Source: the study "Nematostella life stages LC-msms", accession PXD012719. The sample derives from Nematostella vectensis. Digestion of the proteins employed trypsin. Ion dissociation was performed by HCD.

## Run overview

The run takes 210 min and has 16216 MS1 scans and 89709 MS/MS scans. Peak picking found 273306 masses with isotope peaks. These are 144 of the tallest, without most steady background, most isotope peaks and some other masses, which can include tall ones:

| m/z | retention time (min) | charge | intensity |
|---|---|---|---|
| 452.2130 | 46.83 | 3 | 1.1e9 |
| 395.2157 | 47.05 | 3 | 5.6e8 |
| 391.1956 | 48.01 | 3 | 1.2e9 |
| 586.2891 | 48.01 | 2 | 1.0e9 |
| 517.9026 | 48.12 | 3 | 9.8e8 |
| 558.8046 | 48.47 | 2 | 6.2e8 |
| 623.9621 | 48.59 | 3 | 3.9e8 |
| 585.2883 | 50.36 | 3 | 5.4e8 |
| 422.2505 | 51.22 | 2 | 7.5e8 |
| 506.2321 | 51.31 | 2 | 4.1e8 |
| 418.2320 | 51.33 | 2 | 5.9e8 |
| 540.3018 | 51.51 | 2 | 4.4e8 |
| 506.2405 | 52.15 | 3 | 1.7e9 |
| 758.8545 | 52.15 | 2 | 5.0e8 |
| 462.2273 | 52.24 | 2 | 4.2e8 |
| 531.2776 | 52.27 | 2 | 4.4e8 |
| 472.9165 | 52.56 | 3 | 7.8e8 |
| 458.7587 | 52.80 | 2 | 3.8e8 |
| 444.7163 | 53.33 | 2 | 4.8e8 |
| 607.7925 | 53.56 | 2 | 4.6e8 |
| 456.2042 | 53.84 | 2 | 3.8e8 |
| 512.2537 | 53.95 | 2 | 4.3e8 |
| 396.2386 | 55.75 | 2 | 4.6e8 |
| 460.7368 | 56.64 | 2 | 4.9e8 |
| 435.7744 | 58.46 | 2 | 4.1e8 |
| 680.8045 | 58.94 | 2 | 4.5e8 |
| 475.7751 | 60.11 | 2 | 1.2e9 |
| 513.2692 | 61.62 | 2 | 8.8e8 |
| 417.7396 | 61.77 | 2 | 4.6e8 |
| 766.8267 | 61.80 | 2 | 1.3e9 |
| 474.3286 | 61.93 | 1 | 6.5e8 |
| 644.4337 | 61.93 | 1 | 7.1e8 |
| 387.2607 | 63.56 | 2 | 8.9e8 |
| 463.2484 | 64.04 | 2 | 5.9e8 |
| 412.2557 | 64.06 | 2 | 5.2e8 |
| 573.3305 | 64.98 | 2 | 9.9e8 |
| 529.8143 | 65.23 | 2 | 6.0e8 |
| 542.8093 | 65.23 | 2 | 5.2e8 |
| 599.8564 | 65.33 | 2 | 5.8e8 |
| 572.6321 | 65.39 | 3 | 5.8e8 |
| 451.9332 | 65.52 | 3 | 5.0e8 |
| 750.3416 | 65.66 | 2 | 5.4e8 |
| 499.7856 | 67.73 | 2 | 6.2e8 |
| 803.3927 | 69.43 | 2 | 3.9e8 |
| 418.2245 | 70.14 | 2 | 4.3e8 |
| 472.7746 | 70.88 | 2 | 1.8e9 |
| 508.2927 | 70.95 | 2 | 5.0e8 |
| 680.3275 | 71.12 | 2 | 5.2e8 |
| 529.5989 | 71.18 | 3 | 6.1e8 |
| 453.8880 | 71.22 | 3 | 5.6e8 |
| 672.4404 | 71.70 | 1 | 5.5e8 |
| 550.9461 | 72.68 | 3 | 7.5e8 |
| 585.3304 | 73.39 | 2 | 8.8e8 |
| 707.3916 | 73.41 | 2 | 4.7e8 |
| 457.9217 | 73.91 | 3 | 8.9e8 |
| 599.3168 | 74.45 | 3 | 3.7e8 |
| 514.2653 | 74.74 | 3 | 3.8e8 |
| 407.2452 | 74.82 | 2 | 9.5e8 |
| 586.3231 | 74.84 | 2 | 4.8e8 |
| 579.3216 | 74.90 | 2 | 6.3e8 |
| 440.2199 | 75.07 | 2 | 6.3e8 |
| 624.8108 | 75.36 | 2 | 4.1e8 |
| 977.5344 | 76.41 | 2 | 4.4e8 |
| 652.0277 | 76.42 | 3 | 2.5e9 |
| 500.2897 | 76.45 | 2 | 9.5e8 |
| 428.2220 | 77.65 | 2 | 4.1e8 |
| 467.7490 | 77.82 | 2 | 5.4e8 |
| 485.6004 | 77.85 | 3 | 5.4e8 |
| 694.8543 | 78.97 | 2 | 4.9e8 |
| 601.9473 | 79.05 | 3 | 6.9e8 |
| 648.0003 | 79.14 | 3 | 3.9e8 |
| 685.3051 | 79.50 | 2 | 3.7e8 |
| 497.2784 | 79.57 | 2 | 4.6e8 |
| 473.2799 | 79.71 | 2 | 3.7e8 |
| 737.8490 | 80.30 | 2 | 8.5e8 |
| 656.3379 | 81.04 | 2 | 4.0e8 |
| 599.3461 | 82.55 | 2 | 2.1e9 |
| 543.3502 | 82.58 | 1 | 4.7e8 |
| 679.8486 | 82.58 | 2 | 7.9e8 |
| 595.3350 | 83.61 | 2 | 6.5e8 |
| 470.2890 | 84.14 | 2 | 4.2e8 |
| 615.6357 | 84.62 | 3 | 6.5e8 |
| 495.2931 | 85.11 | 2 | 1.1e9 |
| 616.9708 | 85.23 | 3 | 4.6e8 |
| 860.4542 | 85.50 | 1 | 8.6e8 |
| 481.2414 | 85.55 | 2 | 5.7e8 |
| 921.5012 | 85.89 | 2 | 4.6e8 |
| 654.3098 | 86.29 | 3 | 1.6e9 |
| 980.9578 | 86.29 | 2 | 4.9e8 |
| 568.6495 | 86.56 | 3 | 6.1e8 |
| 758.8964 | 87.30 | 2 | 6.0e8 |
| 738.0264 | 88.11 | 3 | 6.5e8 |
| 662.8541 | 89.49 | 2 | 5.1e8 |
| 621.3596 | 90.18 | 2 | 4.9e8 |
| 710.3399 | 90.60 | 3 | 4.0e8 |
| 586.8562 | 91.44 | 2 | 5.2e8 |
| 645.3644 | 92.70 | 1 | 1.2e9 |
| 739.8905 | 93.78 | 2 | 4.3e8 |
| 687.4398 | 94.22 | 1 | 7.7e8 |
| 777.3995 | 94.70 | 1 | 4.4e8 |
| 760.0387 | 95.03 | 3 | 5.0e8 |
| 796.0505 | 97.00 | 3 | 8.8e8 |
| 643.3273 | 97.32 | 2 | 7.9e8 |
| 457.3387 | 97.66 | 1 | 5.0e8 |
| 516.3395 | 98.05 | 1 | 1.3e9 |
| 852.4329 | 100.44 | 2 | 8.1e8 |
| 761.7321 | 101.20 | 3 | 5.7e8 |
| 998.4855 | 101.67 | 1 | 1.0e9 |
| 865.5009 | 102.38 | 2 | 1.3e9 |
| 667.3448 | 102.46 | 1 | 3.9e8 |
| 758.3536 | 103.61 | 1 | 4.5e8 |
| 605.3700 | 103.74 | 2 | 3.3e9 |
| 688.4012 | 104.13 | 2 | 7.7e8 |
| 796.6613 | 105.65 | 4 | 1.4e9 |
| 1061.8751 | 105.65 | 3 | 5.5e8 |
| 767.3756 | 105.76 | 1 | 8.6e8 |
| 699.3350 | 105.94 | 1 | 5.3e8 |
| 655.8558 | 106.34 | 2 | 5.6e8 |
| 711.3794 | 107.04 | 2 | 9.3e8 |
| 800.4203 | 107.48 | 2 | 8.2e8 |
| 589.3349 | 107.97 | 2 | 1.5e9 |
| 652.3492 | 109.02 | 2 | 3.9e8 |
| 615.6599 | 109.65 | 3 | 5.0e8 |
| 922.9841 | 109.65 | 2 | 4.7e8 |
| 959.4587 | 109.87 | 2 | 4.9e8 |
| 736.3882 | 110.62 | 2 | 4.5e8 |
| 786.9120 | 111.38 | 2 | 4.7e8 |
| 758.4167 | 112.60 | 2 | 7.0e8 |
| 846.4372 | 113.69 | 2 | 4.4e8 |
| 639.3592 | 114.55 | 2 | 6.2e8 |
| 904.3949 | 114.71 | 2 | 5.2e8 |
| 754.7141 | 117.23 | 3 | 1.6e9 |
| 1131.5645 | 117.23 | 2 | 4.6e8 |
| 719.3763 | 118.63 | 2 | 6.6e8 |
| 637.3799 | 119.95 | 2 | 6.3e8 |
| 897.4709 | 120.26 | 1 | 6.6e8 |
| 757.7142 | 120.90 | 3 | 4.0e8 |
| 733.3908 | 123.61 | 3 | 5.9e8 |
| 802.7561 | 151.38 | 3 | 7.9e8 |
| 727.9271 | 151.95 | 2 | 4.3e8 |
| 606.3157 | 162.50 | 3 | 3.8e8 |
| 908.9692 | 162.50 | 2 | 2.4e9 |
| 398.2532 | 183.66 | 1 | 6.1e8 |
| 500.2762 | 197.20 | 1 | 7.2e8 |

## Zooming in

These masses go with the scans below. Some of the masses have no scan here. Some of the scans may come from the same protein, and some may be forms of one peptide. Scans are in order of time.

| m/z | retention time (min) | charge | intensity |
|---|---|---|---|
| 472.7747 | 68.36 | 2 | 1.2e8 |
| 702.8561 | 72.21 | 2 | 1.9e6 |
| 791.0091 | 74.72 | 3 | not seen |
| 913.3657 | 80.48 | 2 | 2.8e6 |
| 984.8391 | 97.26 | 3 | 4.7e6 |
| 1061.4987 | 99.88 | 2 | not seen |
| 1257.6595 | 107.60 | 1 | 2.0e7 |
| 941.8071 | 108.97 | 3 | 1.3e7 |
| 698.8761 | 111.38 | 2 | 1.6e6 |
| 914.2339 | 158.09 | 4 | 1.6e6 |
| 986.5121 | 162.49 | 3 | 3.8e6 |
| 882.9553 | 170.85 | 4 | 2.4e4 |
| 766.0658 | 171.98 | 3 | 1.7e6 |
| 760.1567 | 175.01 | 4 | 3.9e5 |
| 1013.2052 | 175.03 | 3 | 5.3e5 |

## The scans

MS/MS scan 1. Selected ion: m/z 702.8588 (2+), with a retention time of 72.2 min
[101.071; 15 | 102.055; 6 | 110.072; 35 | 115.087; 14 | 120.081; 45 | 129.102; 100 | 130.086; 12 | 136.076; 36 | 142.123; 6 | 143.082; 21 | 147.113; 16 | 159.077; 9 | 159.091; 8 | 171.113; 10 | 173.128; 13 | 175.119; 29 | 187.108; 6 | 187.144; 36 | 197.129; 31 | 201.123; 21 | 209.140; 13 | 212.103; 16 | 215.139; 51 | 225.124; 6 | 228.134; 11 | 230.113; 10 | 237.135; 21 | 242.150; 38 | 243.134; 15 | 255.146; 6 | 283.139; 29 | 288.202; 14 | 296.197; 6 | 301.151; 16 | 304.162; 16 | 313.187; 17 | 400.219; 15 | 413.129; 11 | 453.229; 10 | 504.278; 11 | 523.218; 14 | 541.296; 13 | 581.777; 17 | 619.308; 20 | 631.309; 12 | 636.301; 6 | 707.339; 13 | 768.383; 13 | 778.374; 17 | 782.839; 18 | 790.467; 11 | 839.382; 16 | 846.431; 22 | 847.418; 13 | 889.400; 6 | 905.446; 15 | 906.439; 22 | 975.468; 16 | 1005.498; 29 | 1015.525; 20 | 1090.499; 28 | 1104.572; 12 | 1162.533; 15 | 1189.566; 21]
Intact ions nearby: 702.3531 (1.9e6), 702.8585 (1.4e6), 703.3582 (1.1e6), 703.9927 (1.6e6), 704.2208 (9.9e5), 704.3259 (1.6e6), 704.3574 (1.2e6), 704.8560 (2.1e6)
ID: GATAVVQAAIC(+57.02)ESK (99%)
From: non-specific serine/threonine protein kinase (NEMVEDRAFT_v1g130600, A7ST31)
Peak annotations: 147.113 -> y(1)+ +K | 523.218 -> y(4)+ +C(+57.02)ES | 636.301 -> y(5)+ +I | 707.339 -> y(6)+ +A | 778.374 -> y(7)+ +A | 906.439 -> y(8)+ +Q | 1005.498 -> y(9)+ +V | 1104.572 -> y(10)+ +V | 230.113 -> b(3)+ +GAT | 301.151 -> b(4)+ +A | 400.219 -> b(5)+ +V | 129.102 -> y(1)-H2O+ | 130.086 -> y(1)-NH3+ | 889.400 -> y(8)-NH3+ | 212.103 -> b(3)-H2O+ | 283.139 -> b(4)-H2O+ | 101.071 -> a(2)+ | 102.055 -> imm E

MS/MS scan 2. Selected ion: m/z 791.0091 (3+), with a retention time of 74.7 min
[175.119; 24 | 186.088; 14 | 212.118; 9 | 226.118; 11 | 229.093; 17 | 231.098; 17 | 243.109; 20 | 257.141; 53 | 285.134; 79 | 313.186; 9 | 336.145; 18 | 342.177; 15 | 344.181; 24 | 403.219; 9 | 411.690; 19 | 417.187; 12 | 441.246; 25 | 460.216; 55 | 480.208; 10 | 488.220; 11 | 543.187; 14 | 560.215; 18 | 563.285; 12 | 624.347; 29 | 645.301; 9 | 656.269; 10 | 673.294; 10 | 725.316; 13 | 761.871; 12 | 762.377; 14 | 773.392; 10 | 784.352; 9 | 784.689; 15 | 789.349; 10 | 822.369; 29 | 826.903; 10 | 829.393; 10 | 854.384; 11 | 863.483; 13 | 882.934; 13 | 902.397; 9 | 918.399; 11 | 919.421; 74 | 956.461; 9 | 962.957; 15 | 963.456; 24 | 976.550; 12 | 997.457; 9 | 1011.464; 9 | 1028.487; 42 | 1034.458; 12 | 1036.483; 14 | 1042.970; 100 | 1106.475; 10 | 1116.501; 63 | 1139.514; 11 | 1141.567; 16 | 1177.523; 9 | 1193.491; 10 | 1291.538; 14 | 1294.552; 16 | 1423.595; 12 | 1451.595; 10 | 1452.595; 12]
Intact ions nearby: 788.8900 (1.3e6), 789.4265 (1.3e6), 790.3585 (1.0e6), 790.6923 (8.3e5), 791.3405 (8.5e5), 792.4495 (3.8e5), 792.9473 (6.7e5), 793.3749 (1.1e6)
ID: SAMVREDETSAGGC(+57.02)PPGFWC(+57.02)R as its M+1 isotope (90%)
From: Uncharacterized protein (NEMVEDRAFT_v1g247939, A7SXF4)
Peak annotations: 175.119 -> y(1)+ +R | 725.316 -> y(5)+ | 822.369 -> y(6)+ +P | 411.690 -> y(6)++ | 919.421 -> y(7)+ +P | 460.216 -> y(7)++ | 1193.491 -> y(10)+ +GGC(+57.02) | 1452.595 -> y(13)+ +TSA | 789.349 -> b(7)+ | 918.399 -> b(8)+ +E | 1106.475 -> b(10)+ +TS | 1177.523 -> b(11)+ +A | 1291.538 -> b(13)+ +GG | 1451.595 -> b(14)+ +C(+57.02) | 902.397 -> y(7)-NH3+ | 1423.595 -> a(14)+ | 186.088 -> internal-AGG

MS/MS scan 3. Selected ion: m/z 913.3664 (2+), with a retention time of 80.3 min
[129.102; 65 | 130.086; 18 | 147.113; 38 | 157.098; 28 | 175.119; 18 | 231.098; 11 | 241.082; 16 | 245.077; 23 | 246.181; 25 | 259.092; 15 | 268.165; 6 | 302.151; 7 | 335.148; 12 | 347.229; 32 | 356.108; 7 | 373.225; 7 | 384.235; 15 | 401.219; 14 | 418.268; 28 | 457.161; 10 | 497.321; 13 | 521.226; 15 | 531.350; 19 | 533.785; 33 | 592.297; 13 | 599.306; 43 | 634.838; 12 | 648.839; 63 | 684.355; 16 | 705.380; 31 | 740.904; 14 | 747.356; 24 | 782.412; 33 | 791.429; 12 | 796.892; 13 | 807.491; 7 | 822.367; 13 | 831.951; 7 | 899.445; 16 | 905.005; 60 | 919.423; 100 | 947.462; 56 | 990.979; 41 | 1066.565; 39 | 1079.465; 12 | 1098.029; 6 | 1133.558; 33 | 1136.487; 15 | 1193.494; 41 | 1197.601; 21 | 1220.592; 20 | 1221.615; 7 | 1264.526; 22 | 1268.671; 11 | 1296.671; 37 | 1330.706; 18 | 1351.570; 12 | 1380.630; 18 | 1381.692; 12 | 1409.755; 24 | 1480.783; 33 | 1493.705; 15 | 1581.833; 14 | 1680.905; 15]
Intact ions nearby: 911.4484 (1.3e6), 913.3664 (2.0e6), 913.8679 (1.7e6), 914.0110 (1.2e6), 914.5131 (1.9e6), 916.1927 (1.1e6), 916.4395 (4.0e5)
ID: EDETSAGGC(+57.02)PPGFWC(+57.02)R (99%)
From: Uncharacterized protein (NEMVEDRAFT_v1g247939, A7SXF4)
Peak annotations: 175.119 -> y(1)+ +R | 335.148 -> y(2)+ +C(+57.02) | 521.226 -> y(3)+ +W | 822.367 -> y(6)+ +PGF | 919.423 -> y(7)+ +P | 1079.465 -> y(8)+ +C(+57.02) | 1136.487 -> y(9)+ +G | 1193.494 -> y(10)+ +G | 1264.526 -> y(11)+ +A | 1351.570 -> y(12)+ +S | 245.077 -> b(2)+ +ED | 356.108 -> b(3)-H2O+ | 457.161 -> b(4)-H2O+ | 302.151 -> internal-PGF

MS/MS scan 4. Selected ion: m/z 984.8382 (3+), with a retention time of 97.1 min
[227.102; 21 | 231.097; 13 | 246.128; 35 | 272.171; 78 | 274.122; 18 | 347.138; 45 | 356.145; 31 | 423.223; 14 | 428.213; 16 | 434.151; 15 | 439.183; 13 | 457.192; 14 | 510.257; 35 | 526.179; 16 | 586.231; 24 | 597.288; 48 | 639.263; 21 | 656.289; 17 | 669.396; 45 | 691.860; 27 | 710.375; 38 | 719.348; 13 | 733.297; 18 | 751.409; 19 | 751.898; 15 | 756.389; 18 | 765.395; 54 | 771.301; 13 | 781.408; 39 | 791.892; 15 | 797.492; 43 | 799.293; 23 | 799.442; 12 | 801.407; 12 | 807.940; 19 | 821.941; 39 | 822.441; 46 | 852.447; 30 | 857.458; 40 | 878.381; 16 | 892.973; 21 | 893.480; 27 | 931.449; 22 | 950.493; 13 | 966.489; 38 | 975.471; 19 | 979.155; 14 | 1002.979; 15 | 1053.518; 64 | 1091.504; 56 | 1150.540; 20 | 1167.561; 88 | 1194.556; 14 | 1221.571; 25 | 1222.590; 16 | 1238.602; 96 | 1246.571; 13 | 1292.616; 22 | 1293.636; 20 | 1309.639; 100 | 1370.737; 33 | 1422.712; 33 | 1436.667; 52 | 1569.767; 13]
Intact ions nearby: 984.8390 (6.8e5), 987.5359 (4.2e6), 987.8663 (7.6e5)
ID: KLGEQLKPEETEFLAANSNAALSSFEK as its M+1 isotope (99%)
From: Beta-catenin-interacting ICAT domain-containing protein (NEMVEDRAFT_v1g175999, A7T0N0)
Peak annotations: 423.223 -> y(3)+ +FEK | 510.257 -> y(4)+ +S | 597.288 -> y(5)+ +S | 710.375 -> y(6)+ +L | 781.408 -> y(7)+ +A | 852.447 -> y(8)+ +A | 966.489 -> y(9)+ +N | 1053.518 -> y(10)+ +S | 1167.561 -> y(11)+ +N | 1238.602 -> y(12)+ +A | 1309.639 -> y(13)+ +A | 1422.712 -> y(14)+ +L | 669.396 -> b(6)+ | 797.492 -> b(7)+ +K | 691.860 -> b(12)++ | 765.395 -> b(13)++ +F | 821.941 -> b(14)++ +L | 857.458 -> b(15)++ +A | 892.973 -> b(16)++ +A | 1150.540 -> y(11)-NH3+ | 1221.571 -> y(12)-NH3+ | 1292.616 -> y(13)-NH3+ | 756.389 -> b(13)-H2O++ | 227.102 -> internal-PE | 231.097 -> internal-ET | 356.145 -> internal-PEE | 428.213 -> internal-LGEQ | 457.192 -> internal-PEET | 586.231 -> internal-PEETE | 822.441 -> b(14)++ isotope | 893.480 -> b(16)++ isotope

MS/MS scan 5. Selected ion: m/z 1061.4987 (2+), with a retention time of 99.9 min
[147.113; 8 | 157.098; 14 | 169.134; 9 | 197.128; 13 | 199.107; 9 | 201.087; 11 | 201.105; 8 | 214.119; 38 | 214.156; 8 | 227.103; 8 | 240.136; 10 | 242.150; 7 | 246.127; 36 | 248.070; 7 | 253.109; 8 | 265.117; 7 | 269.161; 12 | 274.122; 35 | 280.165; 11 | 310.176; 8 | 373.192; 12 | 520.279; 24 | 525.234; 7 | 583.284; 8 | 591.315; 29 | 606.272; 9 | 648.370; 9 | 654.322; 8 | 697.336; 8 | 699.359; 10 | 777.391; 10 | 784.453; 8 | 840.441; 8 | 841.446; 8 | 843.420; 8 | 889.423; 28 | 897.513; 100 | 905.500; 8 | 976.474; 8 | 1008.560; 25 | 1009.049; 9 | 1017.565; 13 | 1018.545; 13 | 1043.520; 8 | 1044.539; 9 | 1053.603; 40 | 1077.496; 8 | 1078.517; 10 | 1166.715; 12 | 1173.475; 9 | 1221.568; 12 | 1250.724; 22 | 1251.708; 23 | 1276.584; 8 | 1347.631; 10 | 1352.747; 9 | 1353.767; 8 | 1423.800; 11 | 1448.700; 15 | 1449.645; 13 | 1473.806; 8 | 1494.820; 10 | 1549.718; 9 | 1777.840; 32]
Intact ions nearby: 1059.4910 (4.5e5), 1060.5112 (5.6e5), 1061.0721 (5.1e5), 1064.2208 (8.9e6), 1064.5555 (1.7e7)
ID: GVGMPMTTAAQTIQEAEDSGK (99%)
From: Pre-mRNA-splicing factor SLU7 (NEMVEDRAFT_v1g224034, A7T939)
Peak annotations: 147.113 -> y(1)+ +K | 606.272 -> y(6)+ | 976.474 -> y(9)+ +IQE | 1077.496 -> y(10)+ +T | 1276.584 -> y(12)+ +AQ | 1347.631 -> y(13)+ +A | 1448.700 -> y(14)+ +T | 1549.718 -> y(15)+ +T | 1777.840 -> y(17)+ +PM | 889.423 -> y(17)++ | 157.098 -> b(2)+ +GV | 214.119 -> b(3)+ +G

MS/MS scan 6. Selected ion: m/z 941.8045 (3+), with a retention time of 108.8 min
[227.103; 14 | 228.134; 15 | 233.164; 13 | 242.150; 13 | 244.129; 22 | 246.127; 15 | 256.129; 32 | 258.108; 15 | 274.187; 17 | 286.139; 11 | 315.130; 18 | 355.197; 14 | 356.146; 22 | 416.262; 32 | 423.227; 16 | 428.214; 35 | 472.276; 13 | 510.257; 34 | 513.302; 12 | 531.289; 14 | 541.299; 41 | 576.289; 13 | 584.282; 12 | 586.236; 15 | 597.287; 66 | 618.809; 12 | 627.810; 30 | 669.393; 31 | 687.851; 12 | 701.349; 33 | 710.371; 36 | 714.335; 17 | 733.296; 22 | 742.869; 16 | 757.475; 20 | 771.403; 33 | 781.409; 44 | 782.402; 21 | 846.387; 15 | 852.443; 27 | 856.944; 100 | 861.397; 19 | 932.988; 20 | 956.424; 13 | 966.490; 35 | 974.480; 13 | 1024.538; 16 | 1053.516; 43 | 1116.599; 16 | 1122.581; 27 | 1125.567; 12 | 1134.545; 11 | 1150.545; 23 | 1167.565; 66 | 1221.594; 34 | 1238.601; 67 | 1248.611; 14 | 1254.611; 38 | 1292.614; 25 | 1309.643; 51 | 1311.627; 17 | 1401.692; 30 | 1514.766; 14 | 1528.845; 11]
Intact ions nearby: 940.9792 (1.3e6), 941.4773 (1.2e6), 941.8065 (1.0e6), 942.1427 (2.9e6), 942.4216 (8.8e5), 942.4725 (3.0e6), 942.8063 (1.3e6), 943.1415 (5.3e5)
ID: LGEQLKPEETEFLAANSNAALSSFEK (99%)
From: Beta-catenin-interacting ICAT domain-containing protein (NEMVEDRAFT_v1g175999, A7T0N0)
Peak annotations: 423.227 -> y(3)+ +FEK | 510.257 -> y(4)+ +S | 597.287 -> y(5)+ +S | 710.371 -> y(6)+ +L | 781.409 -> y(7)+ +A | 852.443 -> y(8)+ +A | 966.490 -> y(9)+ +N | 1053.516 -> y(10)+ +S | 1167.565 -> y(11)+ +N | 584.282 -> y(11)++ | 1238.601 -> y(12)+ +A | 1309.643 -> y(13)+ +A | 428.214 -> b(4)+ | 541.299 -> b(5)+ +L | 669.393 -> b(6)+ +K | 1024.538 -> b(9)+ +PEE | 1125.567 -> b(10)+ +T | 1254.611 -> b(11)+ +E | 627.810 -> b(11)++ | 1401.692 -> b(12)+ +F | 701.349 -> b(12)++ | 1514.766 -> b(13)+ +L | 1150.545 -> y(11)-NH3+ | 1292.614 -> y(13)-NH3+ | 618.809 -> b(11)-H2O++ | 513.302 -> a(5)+ | 227.103 -> internal-PE | 242.150 -> internal-QL | 258.108 -> internal-EQ | 315.130 -> internal-GEQ | 355.197 -> internal-KPE | 356.146 -> internal-PEE | 586.236 -> internal-PEETE

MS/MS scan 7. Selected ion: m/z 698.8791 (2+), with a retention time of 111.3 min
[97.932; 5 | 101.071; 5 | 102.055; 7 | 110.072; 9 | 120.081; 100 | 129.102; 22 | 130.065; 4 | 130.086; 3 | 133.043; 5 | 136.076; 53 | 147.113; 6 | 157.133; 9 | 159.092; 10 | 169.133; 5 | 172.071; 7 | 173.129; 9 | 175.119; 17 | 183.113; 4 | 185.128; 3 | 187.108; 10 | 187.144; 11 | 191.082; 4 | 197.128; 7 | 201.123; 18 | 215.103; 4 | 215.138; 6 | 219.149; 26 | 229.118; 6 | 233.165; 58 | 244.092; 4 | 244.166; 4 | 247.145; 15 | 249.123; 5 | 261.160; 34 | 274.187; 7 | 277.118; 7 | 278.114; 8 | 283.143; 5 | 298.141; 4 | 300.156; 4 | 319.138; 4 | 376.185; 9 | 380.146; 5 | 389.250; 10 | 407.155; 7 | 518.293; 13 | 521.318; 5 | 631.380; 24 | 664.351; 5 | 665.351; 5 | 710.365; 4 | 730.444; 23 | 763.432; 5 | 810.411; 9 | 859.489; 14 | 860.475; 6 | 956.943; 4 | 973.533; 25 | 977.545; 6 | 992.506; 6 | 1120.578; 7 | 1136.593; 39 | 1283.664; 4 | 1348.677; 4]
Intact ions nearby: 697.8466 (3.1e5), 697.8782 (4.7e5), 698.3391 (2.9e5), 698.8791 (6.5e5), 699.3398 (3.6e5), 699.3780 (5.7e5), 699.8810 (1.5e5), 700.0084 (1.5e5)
ID: LFYNEVLETIR (99%)
From: W2 domain-containing protein (NEMVEDRAFT_v1g247758, A7SW78)
Peak annotations: 175.119 -> y(1)+ +R | 389.250 -> y(3)+ +TI | 518.293 -> y(4)+ +E | 631.380 -> y(5)+ +L | 730.444 -> y(6)+ +V | 859.489 -> y(7)+ +E | 973.533 -> y(8)+ +N | 1136.593 -> y(9)+ +Y | 1283.664 -> y(10)+ +F | 261.160 -> b(2)+ +LF | 233.165 -> a(2)+ | 187.144 -> internal-TI-CO | 197.128 -> internal-TI-H2O | 201.123 -> internal-EV-CO | 215.138 -> internal-TI | 229.118 -> internal-EV | 244.092 -> internal-NE | 278.114 -> internal-YN | 407.155 -> internal-YNE | 102.055 -> imm E | 120.081 -> imm F | 136.076 -> imm Y

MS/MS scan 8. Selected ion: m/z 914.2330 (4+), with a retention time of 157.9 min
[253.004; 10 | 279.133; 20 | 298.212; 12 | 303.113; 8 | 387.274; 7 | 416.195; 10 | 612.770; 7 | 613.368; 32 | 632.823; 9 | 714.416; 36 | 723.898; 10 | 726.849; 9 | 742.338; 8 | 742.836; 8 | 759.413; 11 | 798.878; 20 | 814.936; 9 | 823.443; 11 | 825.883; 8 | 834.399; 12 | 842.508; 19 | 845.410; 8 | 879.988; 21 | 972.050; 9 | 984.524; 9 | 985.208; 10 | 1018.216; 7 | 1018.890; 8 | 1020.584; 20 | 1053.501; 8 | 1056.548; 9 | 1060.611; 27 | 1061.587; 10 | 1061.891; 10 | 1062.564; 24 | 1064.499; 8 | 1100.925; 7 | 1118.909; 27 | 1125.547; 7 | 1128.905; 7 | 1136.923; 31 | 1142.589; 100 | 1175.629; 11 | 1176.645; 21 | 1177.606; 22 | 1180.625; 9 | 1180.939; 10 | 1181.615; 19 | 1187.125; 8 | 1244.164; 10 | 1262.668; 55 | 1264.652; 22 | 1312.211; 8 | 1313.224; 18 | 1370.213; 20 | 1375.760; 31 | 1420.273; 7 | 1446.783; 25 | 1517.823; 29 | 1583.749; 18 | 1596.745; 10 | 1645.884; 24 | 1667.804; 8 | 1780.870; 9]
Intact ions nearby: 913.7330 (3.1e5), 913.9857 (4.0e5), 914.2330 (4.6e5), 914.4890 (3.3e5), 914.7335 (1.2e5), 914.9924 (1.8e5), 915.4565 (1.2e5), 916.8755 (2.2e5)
ID: IIAGDMTLVDHLN(+0.98)GMQLAIQAAISDAFKTPEVIR as its M+1 isotope (85%)
From: Beta-catenin-interacting ICAT domain-containing protein (NEMVEDRAFT_v1g175999, A7T0N0)
Peak annotations: 387.274 -> y(3)+ +VIR | 613.368 -> y(5)+ +PE | 714.416 -> y(6)+ +T | 842.508 -> y(7)+ +K | 1060.611 -> y(9)+ +AF | 1175.629 -> y(10)+ +D | 1262.668 -> y(11)+ +S | 1375.760 -> y(12)+ +I | 1446.783 -> y(13)+ +A | 723.898 -> y(13)++ | 1517.823 -> y(14)+ +A | 759.413 -> y(14)++ | 1645.884 -> y(15)+ +Q | 823.443 -> y(15)++ | 879.988 -> y(16)++ +I | 972.050 -> y(18)++ +LA | 1244.164 -> y(23)++ | 1370.213 -> y(25)++ +DH | 984.524 -> y(27)+++ +LV | 1018.216 -> y(28)+++ +T | 1061.891 -> y(29)+++ +M | 1180.625 -> y(33)+++ | 298.212 -> b(3)+ +IIA | 814.936 -> y(15)-NH3++ | 1187.125 -> b(23)-H2O++

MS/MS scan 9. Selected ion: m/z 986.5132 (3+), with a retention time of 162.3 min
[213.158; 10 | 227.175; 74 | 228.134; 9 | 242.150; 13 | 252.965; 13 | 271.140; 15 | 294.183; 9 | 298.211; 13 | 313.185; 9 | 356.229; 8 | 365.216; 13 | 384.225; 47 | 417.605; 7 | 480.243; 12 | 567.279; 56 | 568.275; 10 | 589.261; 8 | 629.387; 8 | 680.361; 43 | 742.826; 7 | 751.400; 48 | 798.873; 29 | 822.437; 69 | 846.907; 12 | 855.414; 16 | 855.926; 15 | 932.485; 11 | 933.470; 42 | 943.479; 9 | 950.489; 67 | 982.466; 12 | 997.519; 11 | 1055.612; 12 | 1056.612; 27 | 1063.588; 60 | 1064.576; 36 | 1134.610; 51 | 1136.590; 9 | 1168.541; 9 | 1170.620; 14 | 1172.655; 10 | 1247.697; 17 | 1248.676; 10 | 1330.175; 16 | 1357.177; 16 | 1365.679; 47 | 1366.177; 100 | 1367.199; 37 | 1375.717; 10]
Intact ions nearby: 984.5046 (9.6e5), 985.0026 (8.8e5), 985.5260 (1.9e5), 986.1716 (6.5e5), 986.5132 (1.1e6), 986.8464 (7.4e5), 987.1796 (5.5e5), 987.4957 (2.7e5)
ID: IIAGDMTLVDHLNGMQLAIQAAISDAFK as its M+1 isotope (80%); or IIAGDMTLVDHLN(+0.98)GMQLAIQAAISDAFK (5%)
A deamidated peptide is hard to tell from a heavier isotope of the unmodified one.
From: Beta-catenin-interacting ICAT domain-containing protein (NEMVEDRAFT_v1g175999, A7T0N0)
Peak annotations under the best match: 294.183 -> y(2)+ +FK | 365.216 -> y(3)+ +A | 480.243 -> y(4)+ +D | 567.279 -> y(5)+ +S | 680.361 -> y(6)+ +I | 751.400 -> y(7)+ +A | 822.437 -> y(8)+ +A | 950.489 -> y(9)+ +Q | 1063.588 -> y(10)+ +I | 1134.610 -> y(11)+ +A | 1247.697 -> y(12)+ +L | 1330.175 -> y(25)++ | 1365.679 -> y(26)++ +A | 227.175 -> b(2)+ +II | 298.211 -> b(3)+ +A | 855.414 -> b(16)++ | 932.485 -> y(9)-H2O+ | 933.470 -> y(9)-NH3+ | 1357.177 -> y(26)-NH3++ | 1375.717 -> b(13)-H2O+ | 846.907 -> b(16)-NH3++ | 213.158 -> internal-LV | 228.134 -> internal-LN | 242.150 -> internal-QL | 271.140 -> internal-QAA | 313.185 -> internal-QLA | 384.225 -> internal-AIQA | 1366.177 -> y(26)++ isotope

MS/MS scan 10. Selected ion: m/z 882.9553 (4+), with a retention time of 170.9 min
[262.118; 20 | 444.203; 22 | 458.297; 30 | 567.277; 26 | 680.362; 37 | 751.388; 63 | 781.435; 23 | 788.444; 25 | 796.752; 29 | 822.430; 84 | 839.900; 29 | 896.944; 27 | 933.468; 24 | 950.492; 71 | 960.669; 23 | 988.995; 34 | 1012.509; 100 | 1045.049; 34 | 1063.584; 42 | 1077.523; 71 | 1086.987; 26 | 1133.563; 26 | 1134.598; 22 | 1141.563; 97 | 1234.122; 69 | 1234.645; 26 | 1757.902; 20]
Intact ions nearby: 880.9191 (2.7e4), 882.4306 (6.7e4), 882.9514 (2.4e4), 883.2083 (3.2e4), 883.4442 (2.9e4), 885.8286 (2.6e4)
ID: ESLDKIIAGDMTLVDHLNGMQLAIQAAISDAFK (90%)
From: Beta-catenin-interacting ICAT domain-containing protein (NEMVEDRAFT_v1g175999, A7T0N0)
Peak annotations: 567.277 -> y(5)+ | 680.362 -> y(6)+ +I | 751.388 -> y(7)+ +A | 822.430 -> y(8)+ +A | 950.492 -> y(9)+ +Q | 1063.584 -> y(10)+ +I | 1134.598 -> y(11)+ +A | 1077.523 -> b(20)++ | 1141.563 -> b(21)++ +Q | 933.468 -> y(9)-NH3+ | 781.435 -> b(7)-H2O+

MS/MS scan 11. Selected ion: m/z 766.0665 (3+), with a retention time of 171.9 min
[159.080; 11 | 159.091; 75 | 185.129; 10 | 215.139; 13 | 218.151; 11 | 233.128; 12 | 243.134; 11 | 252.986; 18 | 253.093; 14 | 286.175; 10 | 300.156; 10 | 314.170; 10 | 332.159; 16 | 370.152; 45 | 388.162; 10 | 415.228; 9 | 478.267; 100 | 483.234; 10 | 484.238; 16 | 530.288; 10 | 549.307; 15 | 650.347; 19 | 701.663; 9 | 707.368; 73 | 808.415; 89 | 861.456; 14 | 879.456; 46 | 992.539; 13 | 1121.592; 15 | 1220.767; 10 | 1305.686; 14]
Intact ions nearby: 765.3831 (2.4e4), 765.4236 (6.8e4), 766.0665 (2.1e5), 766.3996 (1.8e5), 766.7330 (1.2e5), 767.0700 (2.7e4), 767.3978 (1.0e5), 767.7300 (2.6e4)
ID: ADIWSFGITAIELATGTAPYAK (99%)
From: non-specific serine/threonine protein kinase (NEMVEDRAFT_v1g130600, A7ST31)
Peak annotations: 218.151 -> y(2)+ +AK | 478.267 -> y(4)+ +PY | 549.307 -> y(5)+ +A | 650.347 -> y(6)+ +T | 707.368 -> y(7)+ +G | 808.415 -> y(8)+ +T | 879.456 -> y(9)+ +A | 992.539 -> y(10)+ +L | 1121.592 -> y(11)+ +E | 1305.686 -> y(13)+ +AI | 300.156 -> b(3)+ +ADI | 861.456 -> y(9)-H2O+ | 185.129 -> internal-AI | 215.139 -> internal-IT | 243.134 -> internal-IE | 286.175 -> internal-ITA | 314.170 -> internal-AIE | 332.159 -> internal-APY | 159.091 -> imm W

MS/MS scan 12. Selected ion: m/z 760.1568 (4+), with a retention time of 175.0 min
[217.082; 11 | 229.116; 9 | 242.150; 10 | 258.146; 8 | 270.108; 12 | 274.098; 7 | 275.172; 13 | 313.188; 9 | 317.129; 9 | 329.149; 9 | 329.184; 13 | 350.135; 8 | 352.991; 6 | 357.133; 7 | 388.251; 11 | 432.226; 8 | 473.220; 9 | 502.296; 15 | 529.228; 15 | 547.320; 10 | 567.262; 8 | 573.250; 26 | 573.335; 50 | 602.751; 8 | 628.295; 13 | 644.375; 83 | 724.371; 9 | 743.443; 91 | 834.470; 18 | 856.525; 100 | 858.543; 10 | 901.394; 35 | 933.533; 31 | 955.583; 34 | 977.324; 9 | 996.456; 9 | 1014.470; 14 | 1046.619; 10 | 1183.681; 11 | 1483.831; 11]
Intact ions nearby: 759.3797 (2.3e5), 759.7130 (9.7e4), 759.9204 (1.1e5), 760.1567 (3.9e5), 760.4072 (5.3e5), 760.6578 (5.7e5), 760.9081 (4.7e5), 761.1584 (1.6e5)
ID: DTAEGVAQELVSAGLIDGQDLVIVAANLQK (90%)
From: non-specific serine/threonine protein kinase (NEMVEDRAFT_v1g130600, A7ST31)
Peak annotations: 275.172 -> y(2)+ +QK | 388.251 -> y(3)+ +L | 502.296 -> y(4)+ +N | 573.335 -> y(5)+ +A | 644.375 -> y(6)+ +A | 743.443 -> y(7)+ +V | 856.525 -> y(8)+ +I | 955.583 -> y(9)+ +V | 1483.831 -> y(14)+ | 217.082 -> b(2)+ +DT | 573.250 -> b(6)+ | 901.394 -> b(9)+ +AQE | 1014.470 -> b(10)+ +L | 258.146 -> y(2)-NH3+ | 270.108 -> b(3)-H2O+ | 996.456 -> b(10)-H2O+ | 229.116 -> internal-ID | 242.150 -> internal-LQ | 329.184 -> internal-SAGL

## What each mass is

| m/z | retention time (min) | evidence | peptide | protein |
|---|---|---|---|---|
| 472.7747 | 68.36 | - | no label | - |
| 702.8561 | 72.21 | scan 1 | GATAVVQAAIC(+57.02)ESK | non-specific serine/threonine protein kinase (A7ST31) |
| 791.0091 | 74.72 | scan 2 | SAMVREDETSAGGC(+57.02)PPGFWC(+57.02)R as its M+1 isotope | Uncharacterized protein (A7SXF4) |
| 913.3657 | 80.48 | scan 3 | EDETSAGGC(+57.02)PPGFWC(+57.02)R | Uncharacterized protein (A7SXF4) |
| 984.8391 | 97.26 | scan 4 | KLGEQLKPEETEFLAANSNAALSSFEK as its M+1 isotope | Beta-catenin-interacting ICAT domain-containing protein (A7T0N0) |
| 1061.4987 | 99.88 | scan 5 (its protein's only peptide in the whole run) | GVGMPMTTAAQTIQEAEDSGK | Pre-mRNA-splicing factor SLU7 (A7T939) (rests on one peptide) |
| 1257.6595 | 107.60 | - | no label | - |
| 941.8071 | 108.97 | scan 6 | LGEQLKPEETEFLAANSNAALSSFEK | Beta-catenin-interacting ICAT domain-containing protein (A7T0N0) |
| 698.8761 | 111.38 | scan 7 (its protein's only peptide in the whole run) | LFYNEVLETIR | W2 domain-containing protein (A7SW78) (rests on one peptide) |
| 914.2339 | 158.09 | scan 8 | IIAGDMTLVDHLN(+0.98)GMQLAIQAAISDAFKTPEVIR as its M+1 isotope | Beta-catenin-interacting ICAT domain-containing protein (A7T0N0) |
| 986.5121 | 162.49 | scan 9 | IIAGDMTLVDHLNGMQLAIQAAISDAFK as its M+1 isotope (uncertain) | Beta-catenin-interacting ICAT domain-containing protein (A7T0N0) |
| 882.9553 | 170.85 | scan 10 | ESLDKIIAGDMTLVDHLNGMQLAIQAAISDAFK | Beta-catenin-interacting ICAT domain-containing protein (A7T0N0) |
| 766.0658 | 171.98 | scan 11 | ADIWSFGITAIELATGTAPYAK | non-specific serine/threonine protein kinase (A7ST31) |
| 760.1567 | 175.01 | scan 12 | DTAEGVAQELVSAGLIDGQDLVIVAANLQK | non-specific serine/threonine protein kinase (A7ST31) |
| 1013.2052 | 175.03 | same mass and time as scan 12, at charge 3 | DTAEGVAQELVSAGLIDGQDLVIVAANLQK | non-specific serine/threonine protein kinase (A7ST31) |

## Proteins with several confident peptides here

- Scans 1, 11 and 12: 3 peptides of non-specific serine/threonine protein kinase (NEMVEDRAFT_v1g130600, A7ST31). These scans cover residues 25-38, 210-231 and 439-468 of its 506 residues.
- Scans 2 and 3: 2 peptides of Uncharacterized protein (NEMVEDRAFT_v1g247939, A7SXF4). These scans cover residues 179-199 of its 289 residues.
- Scans 4, 6, 8, 9 and 10: 5 peptides of Beta-catenin-interacting ICAT domain-containing protein (NEMVEDRAFT_v1g175999, A7T0N0). These scans cover residues 58-96 and 140-166 of its 190 residues.